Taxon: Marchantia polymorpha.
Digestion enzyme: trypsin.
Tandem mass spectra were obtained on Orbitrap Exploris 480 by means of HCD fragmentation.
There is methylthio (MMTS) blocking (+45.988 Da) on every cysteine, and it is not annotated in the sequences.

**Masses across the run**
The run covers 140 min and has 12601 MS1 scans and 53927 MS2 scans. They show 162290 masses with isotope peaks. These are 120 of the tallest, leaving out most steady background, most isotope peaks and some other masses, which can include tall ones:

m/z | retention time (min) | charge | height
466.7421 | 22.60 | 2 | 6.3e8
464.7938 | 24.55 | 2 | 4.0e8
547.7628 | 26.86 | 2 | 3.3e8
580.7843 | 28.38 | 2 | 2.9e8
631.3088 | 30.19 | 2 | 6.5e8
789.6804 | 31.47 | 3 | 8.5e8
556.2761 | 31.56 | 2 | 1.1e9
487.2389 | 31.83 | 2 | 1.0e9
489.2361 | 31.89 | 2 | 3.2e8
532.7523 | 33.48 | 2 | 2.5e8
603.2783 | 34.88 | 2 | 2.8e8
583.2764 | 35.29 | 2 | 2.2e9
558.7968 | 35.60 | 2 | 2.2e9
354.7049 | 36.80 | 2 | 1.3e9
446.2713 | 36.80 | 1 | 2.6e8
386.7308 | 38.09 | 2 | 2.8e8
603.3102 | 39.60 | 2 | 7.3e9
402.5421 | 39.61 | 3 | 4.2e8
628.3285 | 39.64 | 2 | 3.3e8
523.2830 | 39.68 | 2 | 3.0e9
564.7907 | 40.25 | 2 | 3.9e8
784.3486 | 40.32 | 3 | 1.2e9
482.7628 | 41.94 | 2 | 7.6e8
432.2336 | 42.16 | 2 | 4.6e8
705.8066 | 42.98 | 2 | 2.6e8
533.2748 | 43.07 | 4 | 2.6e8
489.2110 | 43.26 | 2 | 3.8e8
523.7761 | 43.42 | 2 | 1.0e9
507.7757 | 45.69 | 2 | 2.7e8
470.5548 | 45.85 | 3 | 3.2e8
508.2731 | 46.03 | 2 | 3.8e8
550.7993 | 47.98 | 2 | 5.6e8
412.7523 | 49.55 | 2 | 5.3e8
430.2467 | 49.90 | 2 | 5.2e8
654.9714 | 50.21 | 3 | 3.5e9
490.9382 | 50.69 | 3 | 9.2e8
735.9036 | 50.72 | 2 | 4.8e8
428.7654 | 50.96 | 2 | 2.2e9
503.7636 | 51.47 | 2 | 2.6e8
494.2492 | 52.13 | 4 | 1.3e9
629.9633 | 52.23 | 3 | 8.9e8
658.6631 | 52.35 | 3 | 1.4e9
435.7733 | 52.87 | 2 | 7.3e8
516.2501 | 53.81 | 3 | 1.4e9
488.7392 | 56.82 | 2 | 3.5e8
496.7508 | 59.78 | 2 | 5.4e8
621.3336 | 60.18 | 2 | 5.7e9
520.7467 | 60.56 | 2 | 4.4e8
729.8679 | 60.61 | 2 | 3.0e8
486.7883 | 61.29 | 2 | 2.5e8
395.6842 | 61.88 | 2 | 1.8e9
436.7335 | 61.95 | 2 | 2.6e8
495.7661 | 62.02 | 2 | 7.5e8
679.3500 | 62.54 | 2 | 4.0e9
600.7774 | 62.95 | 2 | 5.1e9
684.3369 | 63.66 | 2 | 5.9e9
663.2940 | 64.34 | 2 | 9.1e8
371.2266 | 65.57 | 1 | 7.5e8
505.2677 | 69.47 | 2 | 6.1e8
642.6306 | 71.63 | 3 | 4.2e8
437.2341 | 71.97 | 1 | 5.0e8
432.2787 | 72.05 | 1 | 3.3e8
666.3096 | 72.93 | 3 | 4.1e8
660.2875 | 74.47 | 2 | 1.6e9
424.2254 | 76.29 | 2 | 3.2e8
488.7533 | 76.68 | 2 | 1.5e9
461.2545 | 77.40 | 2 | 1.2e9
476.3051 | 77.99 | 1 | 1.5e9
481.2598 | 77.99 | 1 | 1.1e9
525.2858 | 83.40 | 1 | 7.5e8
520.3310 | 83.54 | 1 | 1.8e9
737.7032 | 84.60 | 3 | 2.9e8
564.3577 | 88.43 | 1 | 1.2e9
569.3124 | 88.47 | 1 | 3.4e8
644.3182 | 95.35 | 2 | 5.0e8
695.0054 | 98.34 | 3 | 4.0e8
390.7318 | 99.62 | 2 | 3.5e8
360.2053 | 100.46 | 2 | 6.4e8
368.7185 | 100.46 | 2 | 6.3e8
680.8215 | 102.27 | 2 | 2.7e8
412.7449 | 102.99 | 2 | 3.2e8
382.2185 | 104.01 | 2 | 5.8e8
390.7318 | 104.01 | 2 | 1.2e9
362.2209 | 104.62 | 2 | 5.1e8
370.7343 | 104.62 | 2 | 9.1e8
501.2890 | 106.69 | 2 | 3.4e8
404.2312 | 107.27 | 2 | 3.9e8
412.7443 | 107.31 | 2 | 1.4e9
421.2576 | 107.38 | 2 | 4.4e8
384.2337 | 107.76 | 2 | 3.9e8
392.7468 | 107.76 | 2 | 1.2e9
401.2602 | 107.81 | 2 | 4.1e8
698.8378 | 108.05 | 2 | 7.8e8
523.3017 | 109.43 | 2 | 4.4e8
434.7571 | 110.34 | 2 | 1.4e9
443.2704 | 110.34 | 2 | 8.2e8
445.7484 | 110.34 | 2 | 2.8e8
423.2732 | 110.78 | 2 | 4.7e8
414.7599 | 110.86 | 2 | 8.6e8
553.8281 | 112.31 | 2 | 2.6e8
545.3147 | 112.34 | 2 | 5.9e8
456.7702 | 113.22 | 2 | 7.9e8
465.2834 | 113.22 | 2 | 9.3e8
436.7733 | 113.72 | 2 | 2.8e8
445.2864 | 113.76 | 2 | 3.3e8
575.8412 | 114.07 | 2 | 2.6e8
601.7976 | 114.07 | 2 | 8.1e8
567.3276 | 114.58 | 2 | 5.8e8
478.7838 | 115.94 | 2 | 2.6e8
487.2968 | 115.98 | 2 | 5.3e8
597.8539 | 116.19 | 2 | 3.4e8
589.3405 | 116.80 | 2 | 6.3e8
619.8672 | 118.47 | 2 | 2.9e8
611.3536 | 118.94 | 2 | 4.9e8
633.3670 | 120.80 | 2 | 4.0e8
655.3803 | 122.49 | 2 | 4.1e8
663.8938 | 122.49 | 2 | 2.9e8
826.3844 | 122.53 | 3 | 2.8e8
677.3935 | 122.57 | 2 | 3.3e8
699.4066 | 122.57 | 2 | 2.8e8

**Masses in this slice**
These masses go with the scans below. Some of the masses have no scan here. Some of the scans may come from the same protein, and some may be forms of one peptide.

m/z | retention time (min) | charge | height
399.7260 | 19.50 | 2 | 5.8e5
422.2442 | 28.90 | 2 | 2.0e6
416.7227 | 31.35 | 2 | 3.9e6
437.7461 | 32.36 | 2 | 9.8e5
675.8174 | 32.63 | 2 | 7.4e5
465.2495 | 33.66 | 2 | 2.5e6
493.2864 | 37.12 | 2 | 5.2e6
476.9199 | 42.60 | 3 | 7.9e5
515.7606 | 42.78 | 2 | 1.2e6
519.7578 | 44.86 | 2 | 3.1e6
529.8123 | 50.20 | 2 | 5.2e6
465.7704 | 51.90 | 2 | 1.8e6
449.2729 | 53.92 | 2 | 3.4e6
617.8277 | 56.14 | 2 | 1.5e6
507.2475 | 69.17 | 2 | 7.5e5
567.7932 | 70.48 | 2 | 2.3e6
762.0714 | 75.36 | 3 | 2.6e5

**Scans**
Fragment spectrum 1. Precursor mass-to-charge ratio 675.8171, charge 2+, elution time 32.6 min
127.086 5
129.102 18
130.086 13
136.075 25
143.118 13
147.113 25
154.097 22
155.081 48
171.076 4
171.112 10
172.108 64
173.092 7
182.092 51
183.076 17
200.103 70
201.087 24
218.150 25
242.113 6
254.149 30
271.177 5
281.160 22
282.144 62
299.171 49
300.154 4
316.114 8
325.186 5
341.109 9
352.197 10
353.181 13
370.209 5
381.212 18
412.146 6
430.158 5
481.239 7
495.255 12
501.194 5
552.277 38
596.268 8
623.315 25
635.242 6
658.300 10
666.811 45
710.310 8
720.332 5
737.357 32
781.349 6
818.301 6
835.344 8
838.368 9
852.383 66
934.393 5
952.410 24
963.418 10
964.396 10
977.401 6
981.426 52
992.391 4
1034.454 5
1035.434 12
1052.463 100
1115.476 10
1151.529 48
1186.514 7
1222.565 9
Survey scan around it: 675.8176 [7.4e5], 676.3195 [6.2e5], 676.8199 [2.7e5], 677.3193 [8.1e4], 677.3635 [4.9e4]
Ions assigned:
- 147.11: y1 +K
- 218.15: y2 +A
- 381.21: y3 +Y
- 495.26: y4 +N
- 552.28: y5 +G
- 623.32: y6 +A
- 737.36: y7 +N
- 852.38: y8 +D
- 981.43: y9 +E
- 1052.46: y10 +A
- 1151.53: y11 +V
- 1222.57: y12 +A
- 200.10: b2 +QA
- 299.17: b3 +V
- 370.21: b4 +A
- 129.10: y1-18
- 130.09: y1-17
- 720.33: y7-17
- 963.42: y9-18
- 964.40: y9-17
- 1034.45: y10-18
- 1035.43: y10-17
- 182.09: b2-18
- 183.08: b2-17
- 281.16: b3-18
- 282.14: b3-17
- 352.20: b4-18
- 353.18: b4-17
- 481.24: b5-18
- 596.27: b6-18
- 710.31: b7-18
- 781.35: b8-18
- 838.37: b9-18
- 952.41: b10-18
- 1115.48: b11-18
- 1186.51: b12-18
- 172.11: a2
- 271.18: a3
- 666.81: precursor-18^2
- 143.12: internal-AV-28
- 171.11: internal-AV
- 173.09: internal-AE-28
- 201.09: internal-AE
- 300.15: internal-VAE
- 316.11: internal-AED
- 430.16: internal-AEDN
- 136.08: Y immonium
Peptide matches:
1. QAVAEDNAGNYAK | high

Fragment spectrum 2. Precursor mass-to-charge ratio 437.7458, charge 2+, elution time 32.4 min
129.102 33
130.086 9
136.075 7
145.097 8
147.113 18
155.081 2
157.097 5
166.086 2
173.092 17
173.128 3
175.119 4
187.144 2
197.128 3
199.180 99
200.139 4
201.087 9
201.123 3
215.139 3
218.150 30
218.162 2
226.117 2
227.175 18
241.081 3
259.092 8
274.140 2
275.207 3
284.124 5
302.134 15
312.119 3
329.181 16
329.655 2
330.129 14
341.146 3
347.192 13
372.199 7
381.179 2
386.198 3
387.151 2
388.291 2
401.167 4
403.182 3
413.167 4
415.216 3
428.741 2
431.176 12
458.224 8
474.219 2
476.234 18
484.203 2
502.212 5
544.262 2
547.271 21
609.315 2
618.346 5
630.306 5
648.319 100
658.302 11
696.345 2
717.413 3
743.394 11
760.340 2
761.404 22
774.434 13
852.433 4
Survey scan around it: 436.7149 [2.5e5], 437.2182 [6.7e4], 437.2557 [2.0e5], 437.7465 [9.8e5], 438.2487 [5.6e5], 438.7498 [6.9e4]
Ions assigned:
- 147.11: y1 +K
- 218.15: y2 +A
- 347.19: y3 +E
- 476.23: y4 +E
- 547.27: y5 +A
- 274.14: y5^2
- 648.32: y6 +T
- 761.40: y7 +L
- 227.18: b2 +LL
- 129.10: y1-18
- 130.09: y1-17
- 200.14: y2-18
- 201.12: y2-17
- 329.18: y3-18
- 458.22: y4-18
- 630.31: y6-18
- 743.39: y7-18
- 372.20: y7-18^2
- 199.18: a2
- 428.74: precursor-18^2
- 145.10: internal-TA-28
- 155.08: internal-TA-18
- 173.09: internal-TA
- 187.14: internal-LT-28
- 197.13: internal-LT-18
- 201.09: internal-AE
- 215.14: internal-LT
- 241.08: internal-EE-18
- 259.09: internal-EE
- 284.12: internal-TAE-18
- 302.13: internal-TAE
- 312.12: internal-AEE-18
- 330.13: internal-AEE
- 401.17: internal-AEEA
- 415.22: internal-LTAE
- 431.18: internal-TAEE
Peptide matches:
1. LLTAEEAK | high

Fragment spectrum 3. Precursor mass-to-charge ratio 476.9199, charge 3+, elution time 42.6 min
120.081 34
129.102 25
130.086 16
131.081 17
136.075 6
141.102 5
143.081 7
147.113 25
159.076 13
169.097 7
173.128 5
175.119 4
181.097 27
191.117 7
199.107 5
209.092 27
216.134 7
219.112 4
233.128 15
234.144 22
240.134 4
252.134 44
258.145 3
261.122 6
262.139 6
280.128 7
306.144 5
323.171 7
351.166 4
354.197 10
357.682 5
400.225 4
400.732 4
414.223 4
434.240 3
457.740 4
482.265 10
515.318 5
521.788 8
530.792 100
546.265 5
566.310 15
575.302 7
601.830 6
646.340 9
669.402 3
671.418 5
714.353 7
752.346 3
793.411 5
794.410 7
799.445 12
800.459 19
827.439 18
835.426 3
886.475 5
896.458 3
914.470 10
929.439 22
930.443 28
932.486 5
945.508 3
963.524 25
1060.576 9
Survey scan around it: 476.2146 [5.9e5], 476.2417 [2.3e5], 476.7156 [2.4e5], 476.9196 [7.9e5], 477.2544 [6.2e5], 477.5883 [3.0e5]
Ions assigned:
- 147.11: y1 +K
- 234.14: y2 +S
- 515.32: y5 +PAL
- 671.42: y6 +R
- 800.46: y7 +E
- 400.73: y7^2
- 963.52: y8 +Y
- 482.27: y8^2
- 1060.58: y9 +P
- 530.79: y9^2
- 566.31: y10^2 +A
- 601.83: y11^2 +A
- 129.10: y1-18
- 130.09: y1-17
- 216.13: y2-18
- 945.51: y8-18
- 521.79: y9-18^2
- 209.09: b2-18
- 280.13: b3-18
- 351.17: b4-18
- 199.11: a2
- 141.10: internal-PA-28
- 143.08: internal-AA
- 169.10: internal-PA
- 233.13: internal-PY-28
- 240.13: internal-PAA
- 261.12: internal-PY
- 546.27: internal-PYER
- 714.35: internal-PYERPA
- 136.08: Y immonium
Peptide matches:
1. EPAAPYERPALSK | high
Apparently also in the isolation window: SAFAVAEEK/2 at m/z 476.24, with b2 159.08, b3 306.14, y5 575.30, y6 646.34, y7 793.41

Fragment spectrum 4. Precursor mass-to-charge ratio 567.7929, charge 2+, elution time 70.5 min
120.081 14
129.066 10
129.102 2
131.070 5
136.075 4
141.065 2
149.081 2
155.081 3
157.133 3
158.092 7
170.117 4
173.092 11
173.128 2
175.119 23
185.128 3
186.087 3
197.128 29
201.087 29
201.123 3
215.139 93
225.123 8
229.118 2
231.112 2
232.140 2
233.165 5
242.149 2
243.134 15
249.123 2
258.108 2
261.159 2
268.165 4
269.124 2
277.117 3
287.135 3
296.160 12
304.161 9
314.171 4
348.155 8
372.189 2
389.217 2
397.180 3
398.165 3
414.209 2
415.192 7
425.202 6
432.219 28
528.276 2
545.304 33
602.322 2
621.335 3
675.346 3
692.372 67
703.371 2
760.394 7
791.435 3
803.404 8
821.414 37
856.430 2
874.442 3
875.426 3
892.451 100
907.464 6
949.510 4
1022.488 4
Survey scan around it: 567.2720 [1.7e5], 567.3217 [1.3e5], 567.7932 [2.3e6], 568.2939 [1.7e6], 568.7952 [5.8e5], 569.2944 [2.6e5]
Ions assigned:
- 175.12: y1 +R
- 304.16: y2 +E
- 432.22: y3 +Q
- 545.30: y4 +I
- 692.37: y5 +F
- 821.41: y6 +E
- 892.45: y7 +A
- 243.13: b2 +EI
- 314.17: b3 +A
- 703.37: b6 +EFI
- 158.09: y1-17
- 287.14: y2-17
- 414.21: y3-18
- 415.19: y3-17
- 528.28: y4-17
- 675.35: y5-17
- 803.40: y6-18
- 874.44: y7-18
- 875.43: y7-17
- 225.12: b2-18
- 296.16: b3-18
- 425.20: b4-18
- 215.14: a2
- 157.13: internal-IA-28
- 173.09: internal-AE-28
- 185.13: internal-IA
- 201.09: internal-AE
- 233.17: internal-FI-28
- 242.15: internal-IQ
- 249.12: internal-EF-28
- 258.11: internal-QE
- 261.16: internal-FI
- 277.12: internal-EF
- 348.16: internal-AEF
- 389.22: internal-FIQ
- 120.08: F immonium
Peptide matches:
1. EIAEFIQER | high

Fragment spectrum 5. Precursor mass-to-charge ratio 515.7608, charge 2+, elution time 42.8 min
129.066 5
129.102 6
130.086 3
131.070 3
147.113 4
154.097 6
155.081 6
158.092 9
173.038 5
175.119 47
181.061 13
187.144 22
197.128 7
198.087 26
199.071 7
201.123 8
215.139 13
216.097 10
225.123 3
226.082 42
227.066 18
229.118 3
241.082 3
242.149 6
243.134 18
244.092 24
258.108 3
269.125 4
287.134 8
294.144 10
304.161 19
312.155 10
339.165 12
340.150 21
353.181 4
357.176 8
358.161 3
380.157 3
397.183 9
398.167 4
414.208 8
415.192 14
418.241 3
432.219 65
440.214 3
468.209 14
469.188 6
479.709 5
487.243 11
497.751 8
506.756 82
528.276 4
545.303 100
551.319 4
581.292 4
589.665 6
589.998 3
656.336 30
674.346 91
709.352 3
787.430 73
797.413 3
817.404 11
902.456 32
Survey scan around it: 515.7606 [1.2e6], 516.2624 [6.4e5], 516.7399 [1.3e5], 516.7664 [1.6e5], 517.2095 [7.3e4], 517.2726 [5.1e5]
Ions assigned:
- 175.12: y1 +R
- 304.16: y2 +E
- 432.22: y3 +Q
- 545.30: y4 +I
- 674.35: y5 +E
- 787.43: y6 +L
- 902.46: y7 +D
- 244.09: b2 +QD
- 357.18: b3 +L
- 158.09: y1-17
- 287.13: y2-17
- 414.21: y3-18
- 415.19: y3-17
- 528.28: y4-17
- 656.34: y5-18
- 226.08: b2-18
- 227.07: b2-17
- 339.17: b3-18
- 340.15: b3-17
- 468.21: b4-18
- 469.19: b4-17
- 581.29: b5-18
- 709.35: b6-18
- 216.10: a2
- 506.76: precursor-18^2
- 201.12: internal-DL-28
- 215.14: internal-LE-28
- 225.12: internal-LE-18
- 229.12: internal-DL
- 242.15: internal-IQ
- 243.13: internal-LE
- 258.11: internal-QE
- 358.16: internal-DLE
Peptide matches:
1. QDLEIQER | high

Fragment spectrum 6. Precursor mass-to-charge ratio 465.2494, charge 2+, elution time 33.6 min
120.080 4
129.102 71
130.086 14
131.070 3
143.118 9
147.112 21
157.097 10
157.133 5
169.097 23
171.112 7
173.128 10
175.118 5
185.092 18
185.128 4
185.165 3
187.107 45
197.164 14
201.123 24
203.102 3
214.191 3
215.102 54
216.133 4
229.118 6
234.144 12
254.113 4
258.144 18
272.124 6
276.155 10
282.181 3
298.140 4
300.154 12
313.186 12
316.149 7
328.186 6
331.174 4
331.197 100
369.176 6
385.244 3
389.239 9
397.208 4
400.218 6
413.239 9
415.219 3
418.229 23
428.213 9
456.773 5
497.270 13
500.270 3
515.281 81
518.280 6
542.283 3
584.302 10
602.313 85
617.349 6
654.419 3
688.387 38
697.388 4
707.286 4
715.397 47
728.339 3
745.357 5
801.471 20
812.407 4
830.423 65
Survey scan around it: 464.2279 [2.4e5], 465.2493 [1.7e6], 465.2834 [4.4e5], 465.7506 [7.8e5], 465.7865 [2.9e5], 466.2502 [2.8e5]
Ions assigned:
- 147.11: y1 +K
- 234.14: y2 +S
- 331.20: y3 +P
- 418.23: y4 +S
- 515.28: y5 +P
- 258.14: y5^2
- 602.31: y6 +S
- 715.40: y7 +I
- 830.42: y8 +D
- 215.10: b2 +VD
- 328.19: b3 +I
- 415.22: b4 +S
- 129.10: y1-18
- 130.09: y1-17
- 216.13: y2-18
- 313.19: y3-18
- 400.22: y4-18
- 497.27: y5-18
- 584.30: y6-18
- 697.39: y7-18
- 812.41: y8-18
- 397.21: b4-18
- 187.11: a2
- 157.10: internal-SP-28
- 173.13: internal-IS-28
- 185.09: internal-SP
- 201.12: internal-IS
- 229.12: internal-DI
- 254.11: internal-SPS-18
- 272.12: internal-SPS
- 298.14: internal-DIS-18
- 316.15: internal-DIS
- 369.18: internal-SPSP
Peptide matches:
1. VDISPSPSK | high

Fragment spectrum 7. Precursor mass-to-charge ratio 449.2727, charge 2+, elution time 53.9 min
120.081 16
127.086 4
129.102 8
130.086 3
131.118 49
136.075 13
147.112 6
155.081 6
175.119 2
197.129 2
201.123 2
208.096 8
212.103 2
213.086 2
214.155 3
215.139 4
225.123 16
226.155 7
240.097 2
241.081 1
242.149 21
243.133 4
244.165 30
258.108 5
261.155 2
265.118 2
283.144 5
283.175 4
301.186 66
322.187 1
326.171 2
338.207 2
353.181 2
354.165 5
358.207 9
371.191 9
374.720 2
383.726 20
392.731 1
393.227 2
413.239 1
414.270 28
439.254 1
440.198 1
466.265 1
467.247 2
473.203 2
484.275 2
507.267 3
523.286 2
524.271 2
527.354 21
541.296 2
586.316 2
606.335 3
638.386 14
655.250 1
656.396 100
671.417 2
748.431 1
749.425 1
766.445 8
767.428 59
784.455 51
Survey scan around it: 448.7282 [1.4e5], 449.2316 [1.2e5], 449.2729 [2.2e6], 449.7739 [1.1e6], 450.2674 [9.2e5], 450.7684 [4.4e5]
Ions assigned:
- 147.11: y1 +K
- 244.17: y2 +P
- 301.19: y3 +G
- 414.27: y4 +L
- 527.35: y5 +L
- 656.40: y6 +E
- 784.46: y7 +Q
- 392.73: y7^2
- 242.15: b2 +LQ
- 371.19: b3 +E
- 484.28: b4 +L
- 129.10: y1-18
- 130.09: y1-17
- 226.16: y2-18
- 283.18: y3-18
- 638.39: y6-18
- 766.45: y7-18
- 767.43: y7-17
- 383.73: y7-18^2
- 225.12: b2-17
- 353.18: b3-18
- 354.17: b3-17
- 466.27: b4-18
- 467.25: b4-17
- 214.16: a2
- 127.09: internal-GP-28
- 155.08: internal-GP
- 215.14: internal-EL-28
- 240.10: internal-QE-18
- 243.13: internal-EL
- 258.11: internal-QE
- 413.24: internal-ELLG
Peptide matches:
1. LQELLGPK | high

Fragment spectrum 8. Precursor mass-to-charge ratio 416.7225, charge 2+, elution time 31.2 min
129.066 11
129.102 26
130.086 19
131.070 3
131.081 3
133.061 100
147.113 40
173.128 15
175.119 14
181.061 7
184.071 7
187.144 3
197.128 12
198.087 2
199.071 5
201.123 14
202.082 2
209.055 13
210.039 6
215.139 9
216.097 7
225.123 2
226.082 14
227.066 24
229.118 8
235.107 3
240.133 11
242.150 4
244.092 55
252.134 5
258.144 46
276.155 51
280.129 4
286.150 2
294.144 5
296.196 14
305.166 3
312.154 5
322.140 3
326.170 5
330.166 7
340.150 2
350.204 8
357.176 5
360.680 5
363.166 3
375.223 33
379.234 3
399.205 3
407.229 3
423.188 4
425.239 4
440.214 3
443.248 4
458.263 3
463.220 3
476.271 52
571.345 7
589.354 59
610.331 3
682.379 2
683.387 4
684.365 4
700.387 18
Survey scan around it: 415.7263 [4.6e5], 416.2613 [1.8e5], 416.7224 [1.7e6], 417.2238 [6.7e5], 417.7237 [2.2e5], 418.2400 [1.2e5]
Ions assigned:
- 147.11: y1 +K
- 276.16: y2 +E
- 375.22: y3 +V
- 476.27: y4 +T
- 589.35: y5 +L
- 244.09: b2 +DQ
- 357.18: b3 +L
- 129.10: y1-18
- 130.09: y1-17
- 258.14: y2-18
- 458.26: y4-18
- 571.35: y5-18
- 700.39: y6-17
- 350.20: y6-18^2
- 226.08: b2-18
- 227.07: b2-17
- 340.15: b3-17
- 440.21: b4-18
- 216.10: a2
- 173.13: internal-TV-28
- 187.14: internal-LT-28
- 197.13: internal-LT-18
- 201.12: internal-TV
- 215.14: internal-LT
- 229.12: internal-VE
- 242.15: internal-QL
- 312.15: internal-TVE-18
- 330.17: internal-TVE
- 443.25: internal-LTVE
Peptide matches:
1. DQLTVEK | high

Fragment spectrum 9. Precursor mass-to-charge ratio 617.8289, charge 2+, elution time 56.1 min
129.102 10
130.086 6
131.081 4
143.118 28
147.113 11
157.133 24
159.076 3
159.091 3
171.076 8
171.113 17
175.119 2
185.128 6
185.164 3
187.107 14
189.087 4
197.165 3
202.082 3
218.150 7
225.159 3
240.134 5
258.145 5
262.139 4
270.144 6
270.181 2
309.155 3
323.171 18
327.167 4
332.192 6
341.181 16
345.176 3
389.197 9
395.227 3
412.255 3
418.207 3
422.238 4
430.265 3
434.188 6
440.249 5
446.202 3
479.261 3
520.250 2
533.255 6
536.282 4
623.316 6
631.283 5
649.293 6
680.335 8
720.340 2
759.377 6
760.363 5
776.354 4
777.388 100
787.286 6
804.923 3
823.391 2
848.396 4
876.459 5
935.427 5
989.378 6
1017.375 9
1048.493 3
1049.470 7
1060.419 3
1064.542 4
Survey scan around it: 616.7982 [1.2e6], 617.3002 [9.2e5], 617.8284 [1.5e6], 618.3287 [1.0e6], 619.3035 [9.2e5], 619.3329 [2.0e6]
Ions assigned:
- 147.11: y1 +K
- 332.19: y3 +GQ
- 479.26: y4 +F
- 536.28: y5 +G
- 623.32: y6 +S
- 680.34: y7 +G
- 777.39: y8 +P
- 389.20: y8^2
- 876.46: y9 +V
- 1064.54: y11 +ST
- 171.11: b2 +GI
- 258.15: b3 +S
- 129.10: y1-18
- 130.09: y1-17
- 759.38: y8-18
- 760.36: y8-17
- 240.13: b3-18
- 341.18: b4-18
- 440.25: b5-18
- 143.12: a2
- 171.08: internal-ST-18
- 189.09: internal-ST
- 202.08: internal-GSG
- 446.20: internal-PGSGF
Peptide matches:
1. GISTVPGSGFGQK | fairly high

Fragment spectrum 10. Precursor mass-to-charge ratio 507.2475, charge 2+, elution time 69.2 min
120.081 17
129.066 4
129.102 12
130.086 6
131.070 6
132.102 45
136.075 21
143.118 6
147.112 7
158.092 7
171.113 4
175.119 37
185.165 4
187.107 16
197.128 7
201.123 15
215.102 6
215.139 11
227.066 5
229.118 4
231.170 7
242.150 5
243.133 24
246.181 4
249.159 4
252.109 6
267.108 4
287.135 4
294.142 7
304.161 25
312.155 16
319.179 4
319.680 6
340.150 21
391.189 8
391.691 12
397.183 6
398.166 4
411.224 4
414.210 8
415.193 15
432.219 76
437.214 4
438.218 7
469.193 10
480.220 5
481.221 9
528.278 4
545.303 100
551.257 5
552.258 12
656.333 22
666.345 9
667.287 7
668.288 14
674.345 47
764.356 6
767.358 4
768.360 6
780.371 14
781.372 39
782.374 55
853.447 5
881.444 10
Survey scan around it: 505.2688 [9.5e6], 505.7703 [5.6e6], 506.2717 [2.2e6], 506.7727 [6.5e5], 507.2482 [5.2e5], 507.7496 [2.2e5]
Relative to scan 5, this peptide measures about 17.03 Da lighter. Recurring here: that scan's y1, y2, y3, y4 and y5. Moved by the same mass: scan 5's b2 to 227.07, b3 to 340.15.
Ions assigned:
- 175.12: y1 +R
- 304.16: y2 +E
- 432.22: y3 +Q
- 545.30: y4 +I
- 674.35: y5 +E
- 227.07: b2 +[-17.0265]-QD
- 340.15: b3 +L
- 469.19: b4 +E
- 158.09: y1-17
- 287.14: y2-17
- 414.21: y3-18
- 415.19: y3-17
- 528.28: y4-17
- 656.33: y5-18
- 312.16: a3
- 201.12: internal-DL-28
- 215.14: internal-LE-28
- 229.12: internal-DL
- 242.15: internal-IQ
- 243.13: internal-LE
Peptide matches:
1. [-17.0265]-QDLEIQER | high

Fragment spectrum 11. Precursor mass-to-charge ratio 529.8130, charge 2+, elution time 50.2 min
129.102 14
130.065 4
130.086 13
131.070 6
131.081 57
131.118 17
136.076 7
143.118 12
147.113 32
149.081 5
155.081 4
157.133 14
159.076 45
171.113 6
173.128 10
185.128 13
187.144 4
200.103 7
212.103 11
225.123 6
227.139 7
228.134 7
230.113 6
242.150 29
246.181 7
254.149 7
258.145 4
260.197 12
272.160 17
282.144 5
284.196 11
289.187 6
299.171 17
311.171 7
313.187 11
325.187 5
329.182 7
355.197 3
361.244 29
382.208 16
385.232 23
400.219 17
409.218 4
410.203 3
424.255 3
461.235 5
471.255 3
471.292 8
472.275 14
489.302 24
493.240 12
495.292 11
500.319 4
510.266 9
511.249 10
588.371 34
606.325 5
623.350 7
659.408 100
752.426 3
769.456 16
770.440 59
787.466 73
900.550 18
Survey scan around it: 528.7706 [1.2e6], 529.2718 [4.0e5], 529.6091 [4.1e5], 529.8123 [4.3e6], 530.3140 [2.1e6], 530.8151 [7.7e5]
Ions assigned:
- 147.11: y1 +K
- 260.20: y2 +I
- 361.24: y3 +T
- 489.30: y4 +Q
- 588.37: y5 +V
- 659.41: y6 +A
- 787.47: y7 +Q
- 900.55: y8 +I
- 159.08: b2 +SA
- 272.16: b3 +I
- 400.22: b4 +Q
- 471.26: b5 +A
- 129.10: y1-18
- 130.09: y1-17
- 471.29: y4-18
- 472.28: y4-17
- 769.46: y7-18
- 770.44: y7-17
- 385.23: y7-18^2
- 254.15: b3-18
- 382.21: b4-18
- 131.08: a2
- 143.12: internal-AV-28
- 157.13: internal-AI-28
- 171.11: internal-AV
- 185.13: internal-AI
- 200.10: internal-QA
- 212.10: internal-QT-18
- 228.13: internal-VQ
- 230.11: internal-QT
- 242.15: internal-IQ
- 299.17: internal-QAV
- 311.17: internal-VQT-18
- 313.19: internal-AIQ
- 329.18: internal-VQT
Peptide matches:
1. SAIQAVQTIK | high

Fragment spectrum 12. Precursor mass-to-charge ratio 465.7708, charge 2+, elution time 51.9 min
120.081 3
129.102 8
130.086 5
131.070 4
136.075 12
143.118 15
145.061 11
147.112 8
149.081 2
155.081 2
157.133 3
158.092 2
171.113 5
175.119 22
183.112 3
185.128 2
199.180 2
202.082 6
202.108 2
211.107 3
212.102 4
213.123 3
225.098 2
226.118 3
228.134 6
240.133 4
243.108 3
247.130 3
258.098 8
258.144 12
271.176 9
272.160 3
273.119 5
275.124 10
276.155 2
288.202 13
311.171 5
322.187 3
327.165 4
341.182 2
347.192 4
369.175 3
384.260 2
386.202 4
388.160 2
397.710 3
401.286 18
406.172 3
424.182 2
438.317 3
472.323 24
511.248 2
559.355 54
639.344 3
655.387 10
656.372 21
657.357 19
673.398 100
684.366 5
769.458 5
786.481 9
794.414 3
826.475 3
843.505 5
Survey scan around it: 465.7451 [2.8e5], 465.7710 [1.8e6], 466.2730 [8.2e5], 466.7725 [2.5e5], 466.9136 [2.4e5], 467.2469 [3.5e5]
Ions assigned:
- 175.12: y1 +R
- 288.20: y2 +I
- 401.29: y3 +I
- 472.32: y4 +A
- 559.36: y5 +S
- 673.40: y6 +N
- 786.48: y7 +L
- 843.51: y8 +G
- 145.06: b2 +SG
- 258.14: b3 +L
- 158.09: y1-17
- 271.18: y2-17
- 384.26: y3-17
- 655.39: y6-18
- 656.37: y6-17
- 769.46: y7-17
- 826.48: y8-17
- 240.13: b3-18
- 143.12: internal-GL-28
- 157.13: internal-AI-28
- 171.11: internal-GL
- 185.13: internal-AI
- 202.08: internal-NS
- 228.13: internal-LN
- 272.16: internal-SAI
- 273.12: internal-NSA
- 386.20: internal-LNSA
Peptide matches:
1. SGLNSAIIR | high

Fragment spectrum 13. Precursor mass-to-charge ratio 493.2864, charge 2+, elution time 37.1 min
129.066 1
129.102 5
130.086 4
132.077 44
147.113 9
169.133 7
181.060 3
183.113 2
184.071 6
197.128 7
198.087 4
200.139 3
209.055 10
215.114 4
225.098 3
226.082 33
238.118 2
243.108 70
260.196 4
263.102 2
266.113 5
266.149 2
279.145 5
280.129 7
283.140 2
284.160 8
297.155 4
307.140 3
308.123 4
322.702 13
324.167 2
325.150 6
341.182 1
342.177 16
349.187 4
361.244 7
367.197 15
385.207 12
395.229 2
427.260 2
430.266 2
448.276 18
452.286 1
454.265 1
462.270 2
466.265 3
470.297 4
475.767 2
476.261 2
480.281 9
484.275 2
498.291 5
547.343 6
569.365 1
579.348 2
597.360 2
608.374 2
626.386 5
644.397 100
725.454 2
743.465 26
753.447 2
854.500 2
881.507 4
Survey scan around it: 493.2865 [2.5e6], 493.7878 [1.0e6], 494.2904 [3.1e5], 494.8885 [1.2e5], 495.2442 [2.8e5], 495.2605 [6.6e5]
Ions assigned:
- 147.11: y1 +K
- 260.20: y2 +I
- 361.24: y3 +T
- 448.28: y4 +S
- 547.34: y5 +V
- 644.40: y6 +P
- 322.70: y6^2
- 743.47: y7 +V
- 243.11: b2 +NQ
- 342.18: b3 +V
- 129.10: y1-18
- 130.09: y1-17
- 430.27: y4-18
- 626.39: y6-18
- 725.45: y7-18
- 854.50: y8-17
- 427.26: y8-18^2
- 225.10: b2-18
- 226.08: b2-17
- 324.17: b3-18
- 325.15: b3-17
- 215.11: a2
- 169.13: internal-VP-28
- 197.13: internal-VP
- 266.15: internal-PVS-18
- 284.16: internal-PVS
- 385.21: internal-PVST
- 498.29: internal-PVSTI
Peptide matches:
1. NQVPVSTIK | high

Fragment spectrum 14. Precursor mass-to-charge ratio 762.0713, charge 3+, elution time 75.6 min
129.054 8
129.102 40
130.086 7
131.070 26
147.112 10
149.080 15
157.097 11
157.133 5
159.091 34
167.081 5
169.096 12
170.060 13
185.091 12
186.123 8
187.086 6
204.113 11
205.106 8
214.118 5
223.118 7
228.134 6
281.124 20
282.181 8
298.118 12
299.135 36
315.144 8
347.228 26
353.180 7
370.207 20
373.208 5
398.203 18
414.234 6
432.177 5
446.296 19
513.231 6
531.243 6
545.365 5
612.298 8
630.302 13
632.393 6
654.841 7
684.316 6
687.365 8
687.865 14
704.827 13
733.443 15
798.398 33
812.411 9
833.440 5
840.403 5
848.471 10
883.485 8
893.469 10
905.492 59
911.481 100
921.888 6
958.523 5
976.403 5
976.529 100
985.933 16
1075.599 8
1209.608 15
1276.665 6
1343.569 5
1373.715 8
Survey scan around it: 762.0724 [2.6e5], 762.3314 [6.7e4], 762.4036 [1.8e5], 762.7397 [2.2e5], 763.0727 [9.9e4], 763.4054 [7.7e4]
Ions assigned:
- 147.11: y1 +K
- 347.23: y3 +SL
- 446.30: y4 +V
- 545.37: y5 +V
- 632.39: y6 +S
- 733.44: y7 +T
- 848.47: y8 +D
- 905.49: y9 +G
- 976.53: y10 +A
- 1075.60: y11 +V
- 1276.67: y13 +SN
- 1373.72: y14 +P
- 687.37: y14^2
- 414.23: b4
- 630.30: b6 +ES
- 798.40: b8 +PA
- 911.48: b9 +L
- 1209.61: b12 +PSN
- 654.84: b13^2 +V
- 129.10: y1-18
- 130.09: y1-17
- 958.52: y10-18
- 282.18: b3-17
- 612.30: b6-18
- 893.47: b9-18
- 883.49: a9
- 157.10: internal-SP-28
- 167.08: internal-SP-18
- 169.10: internal-PA
- 185.09: internal-SP
- 186.12: internal-NV-28
- 214.12: internal-NV
- 228.13: internal-VAG
- 281.12: internal-PSN-18
- 299.14: internal-PSN
- 373.21: internal-SVVS
- 398.20: internal-PSNV
Peptide matches:
1. VKADESPALPSNVAGDTSVVSLK | high

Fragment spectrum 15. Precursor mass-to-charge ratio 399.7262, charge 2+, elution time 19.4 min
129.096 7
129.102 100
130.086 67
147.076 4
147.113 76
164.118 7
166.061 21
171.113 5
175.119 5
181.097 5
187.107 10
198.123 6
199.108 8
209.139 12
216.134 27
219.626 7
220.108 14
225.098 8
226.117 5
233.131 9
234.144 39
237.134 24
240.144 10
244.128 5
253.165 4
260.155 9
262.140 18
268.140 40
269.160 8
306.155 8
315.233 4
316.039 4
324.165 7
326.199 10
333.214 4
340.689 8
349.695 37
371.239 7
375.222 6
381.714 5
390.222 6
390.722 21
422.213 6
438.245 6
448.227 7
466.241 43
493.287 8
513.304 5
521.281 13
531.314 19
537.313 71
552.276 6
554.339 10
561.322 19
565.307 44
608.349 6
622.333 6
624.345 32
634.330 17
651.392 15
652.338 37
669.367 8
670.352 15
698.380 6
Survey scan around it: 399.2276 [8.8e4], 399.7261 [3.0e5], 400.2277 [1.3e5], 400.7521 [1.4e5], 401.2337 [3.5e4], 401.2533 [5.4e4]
Ions assigned:
- 147.11: y1 +K
- 234.14: y2 +S
- 333.21: y3 +V
- 531.31: y5 +PT
- 268.14: b2 +[-17.0265]-QR
- 466.24: b4 +PT
- 565.31: b5 +V
- 652.34: b6 +S
- 129.10: y1-18
- 130.09: y1-17
- 216.13: y2-18
- 513.30: y5-18
- 448.23: b4-18
- 634.33: b6-18
- 240.14: a2
- 438.25: a4
- 537.31: a5
- 624.35: a6
- 390.72: precursor-18^2
- 171.11: internal-PT-28
- 181.10: internal-PT-18
- 187.11: internal-VS
- 199.11: internal-PT
Peptide matches:
1. [-17.0265]-QRPTVSK | fairly high
Apparently also in the isolation window: VHSVIDK/2 at m/z 399.23, with b2 237.13, y2 262.14, b3 324.17, y3 375.22, y5 561.32, y6 698.38

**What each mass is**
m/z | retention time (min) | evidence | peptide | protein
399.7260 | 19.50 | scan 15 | [-17.0265]-QRPTVSK | Vesicle-fusing ATPase (A0A176VH70)
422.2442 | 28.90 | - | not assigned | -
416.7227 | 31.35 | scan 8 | DQLTVEK | monodehydroascorbate reductase (NADH) (A0AAF6AR94)
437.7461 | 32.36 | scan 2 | LLTAEEAK | DNA polymerase V (A0A176W9J4)
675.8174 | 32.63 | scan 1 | QAVAEDNAGNYAK | Vesicle-fusing ATPase (A0A176VH70)
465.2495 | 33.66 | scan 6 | VDISPSPSK | DNA polymerase V (A0A176W9J4)
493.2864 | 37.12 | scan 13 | NQVPVSTIK | monodehydroascorbate reductase (NADH) (A0AAF6AR94)
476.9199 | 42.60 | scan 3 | EPAAPYERPALSK | monodehydroascorbate reductase (NADH) (A0AAF6AR94)
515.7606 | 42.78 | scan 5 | QDLEIQER | Vesicle-fusing ATPase (A0A176VH70)
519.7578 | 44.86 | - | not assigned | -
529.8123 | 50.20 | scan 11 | SAIQAVQTIK | monodehydroascorbate reductase (NADH) (A0AAF6AR94)
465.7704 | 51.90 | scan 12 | SGLNSAIIR | Vesicle-fusing ATPase (A0A176VH70)
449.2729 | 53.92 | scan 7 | LQELLGPK | DNA polymerase V (A0A176W9J4)
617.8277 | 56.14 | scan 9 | GISTVPGSGFGQK | Aminotransferase class I/classII large domain-containing protein (A0A176WKI5)
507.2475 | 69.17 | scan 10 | [-17.0265]-QDLEIQER | Vesicle-fusing ATPase (A0A176VH70)
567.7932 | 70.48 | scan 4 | EIAEFIQER | Aminotransferase class I/classII large domain-containing protein (A0A176WKI5)
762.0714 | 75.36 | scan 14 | VKADESPALPSNVAGDTSVVSLK | DNA polymerase V (A0A176W9J4)

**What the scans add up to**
- Scans 1, 5, 10, 12 and 15: 4 peptides of Vesicle-fusing ATPase (AXG93_1847s1450, A0A176VH70). These scans cover residues 396-408, 503-511 and 806-820 of its 829 residues.
- Scans 2, 6, 7 and 14: 4 peptides of DNA polymerase V (AXG93_1513s1160, A0A176W9J4). These scans cover residues 61-69, 136-158, 1197-1204 and 1291-1298 of its 1299 residues.
- Scans 3, 8, 11 and 13: 4 peptides of monodehydroascorbate reductase (NADH) (Mp_1g17590, A0AAF6AR94). These scans cover residues 40-52, 270-276, 321-330 and 413-421 of its 426 residues.
- Scans 4 and 9: 2 peptides of Aminotransferase class I/classII large domain-containing protein (AXG93_4689s1670, A0A176WKI5). These scans cover residues 116-124 and 426-438 of its 481 residues.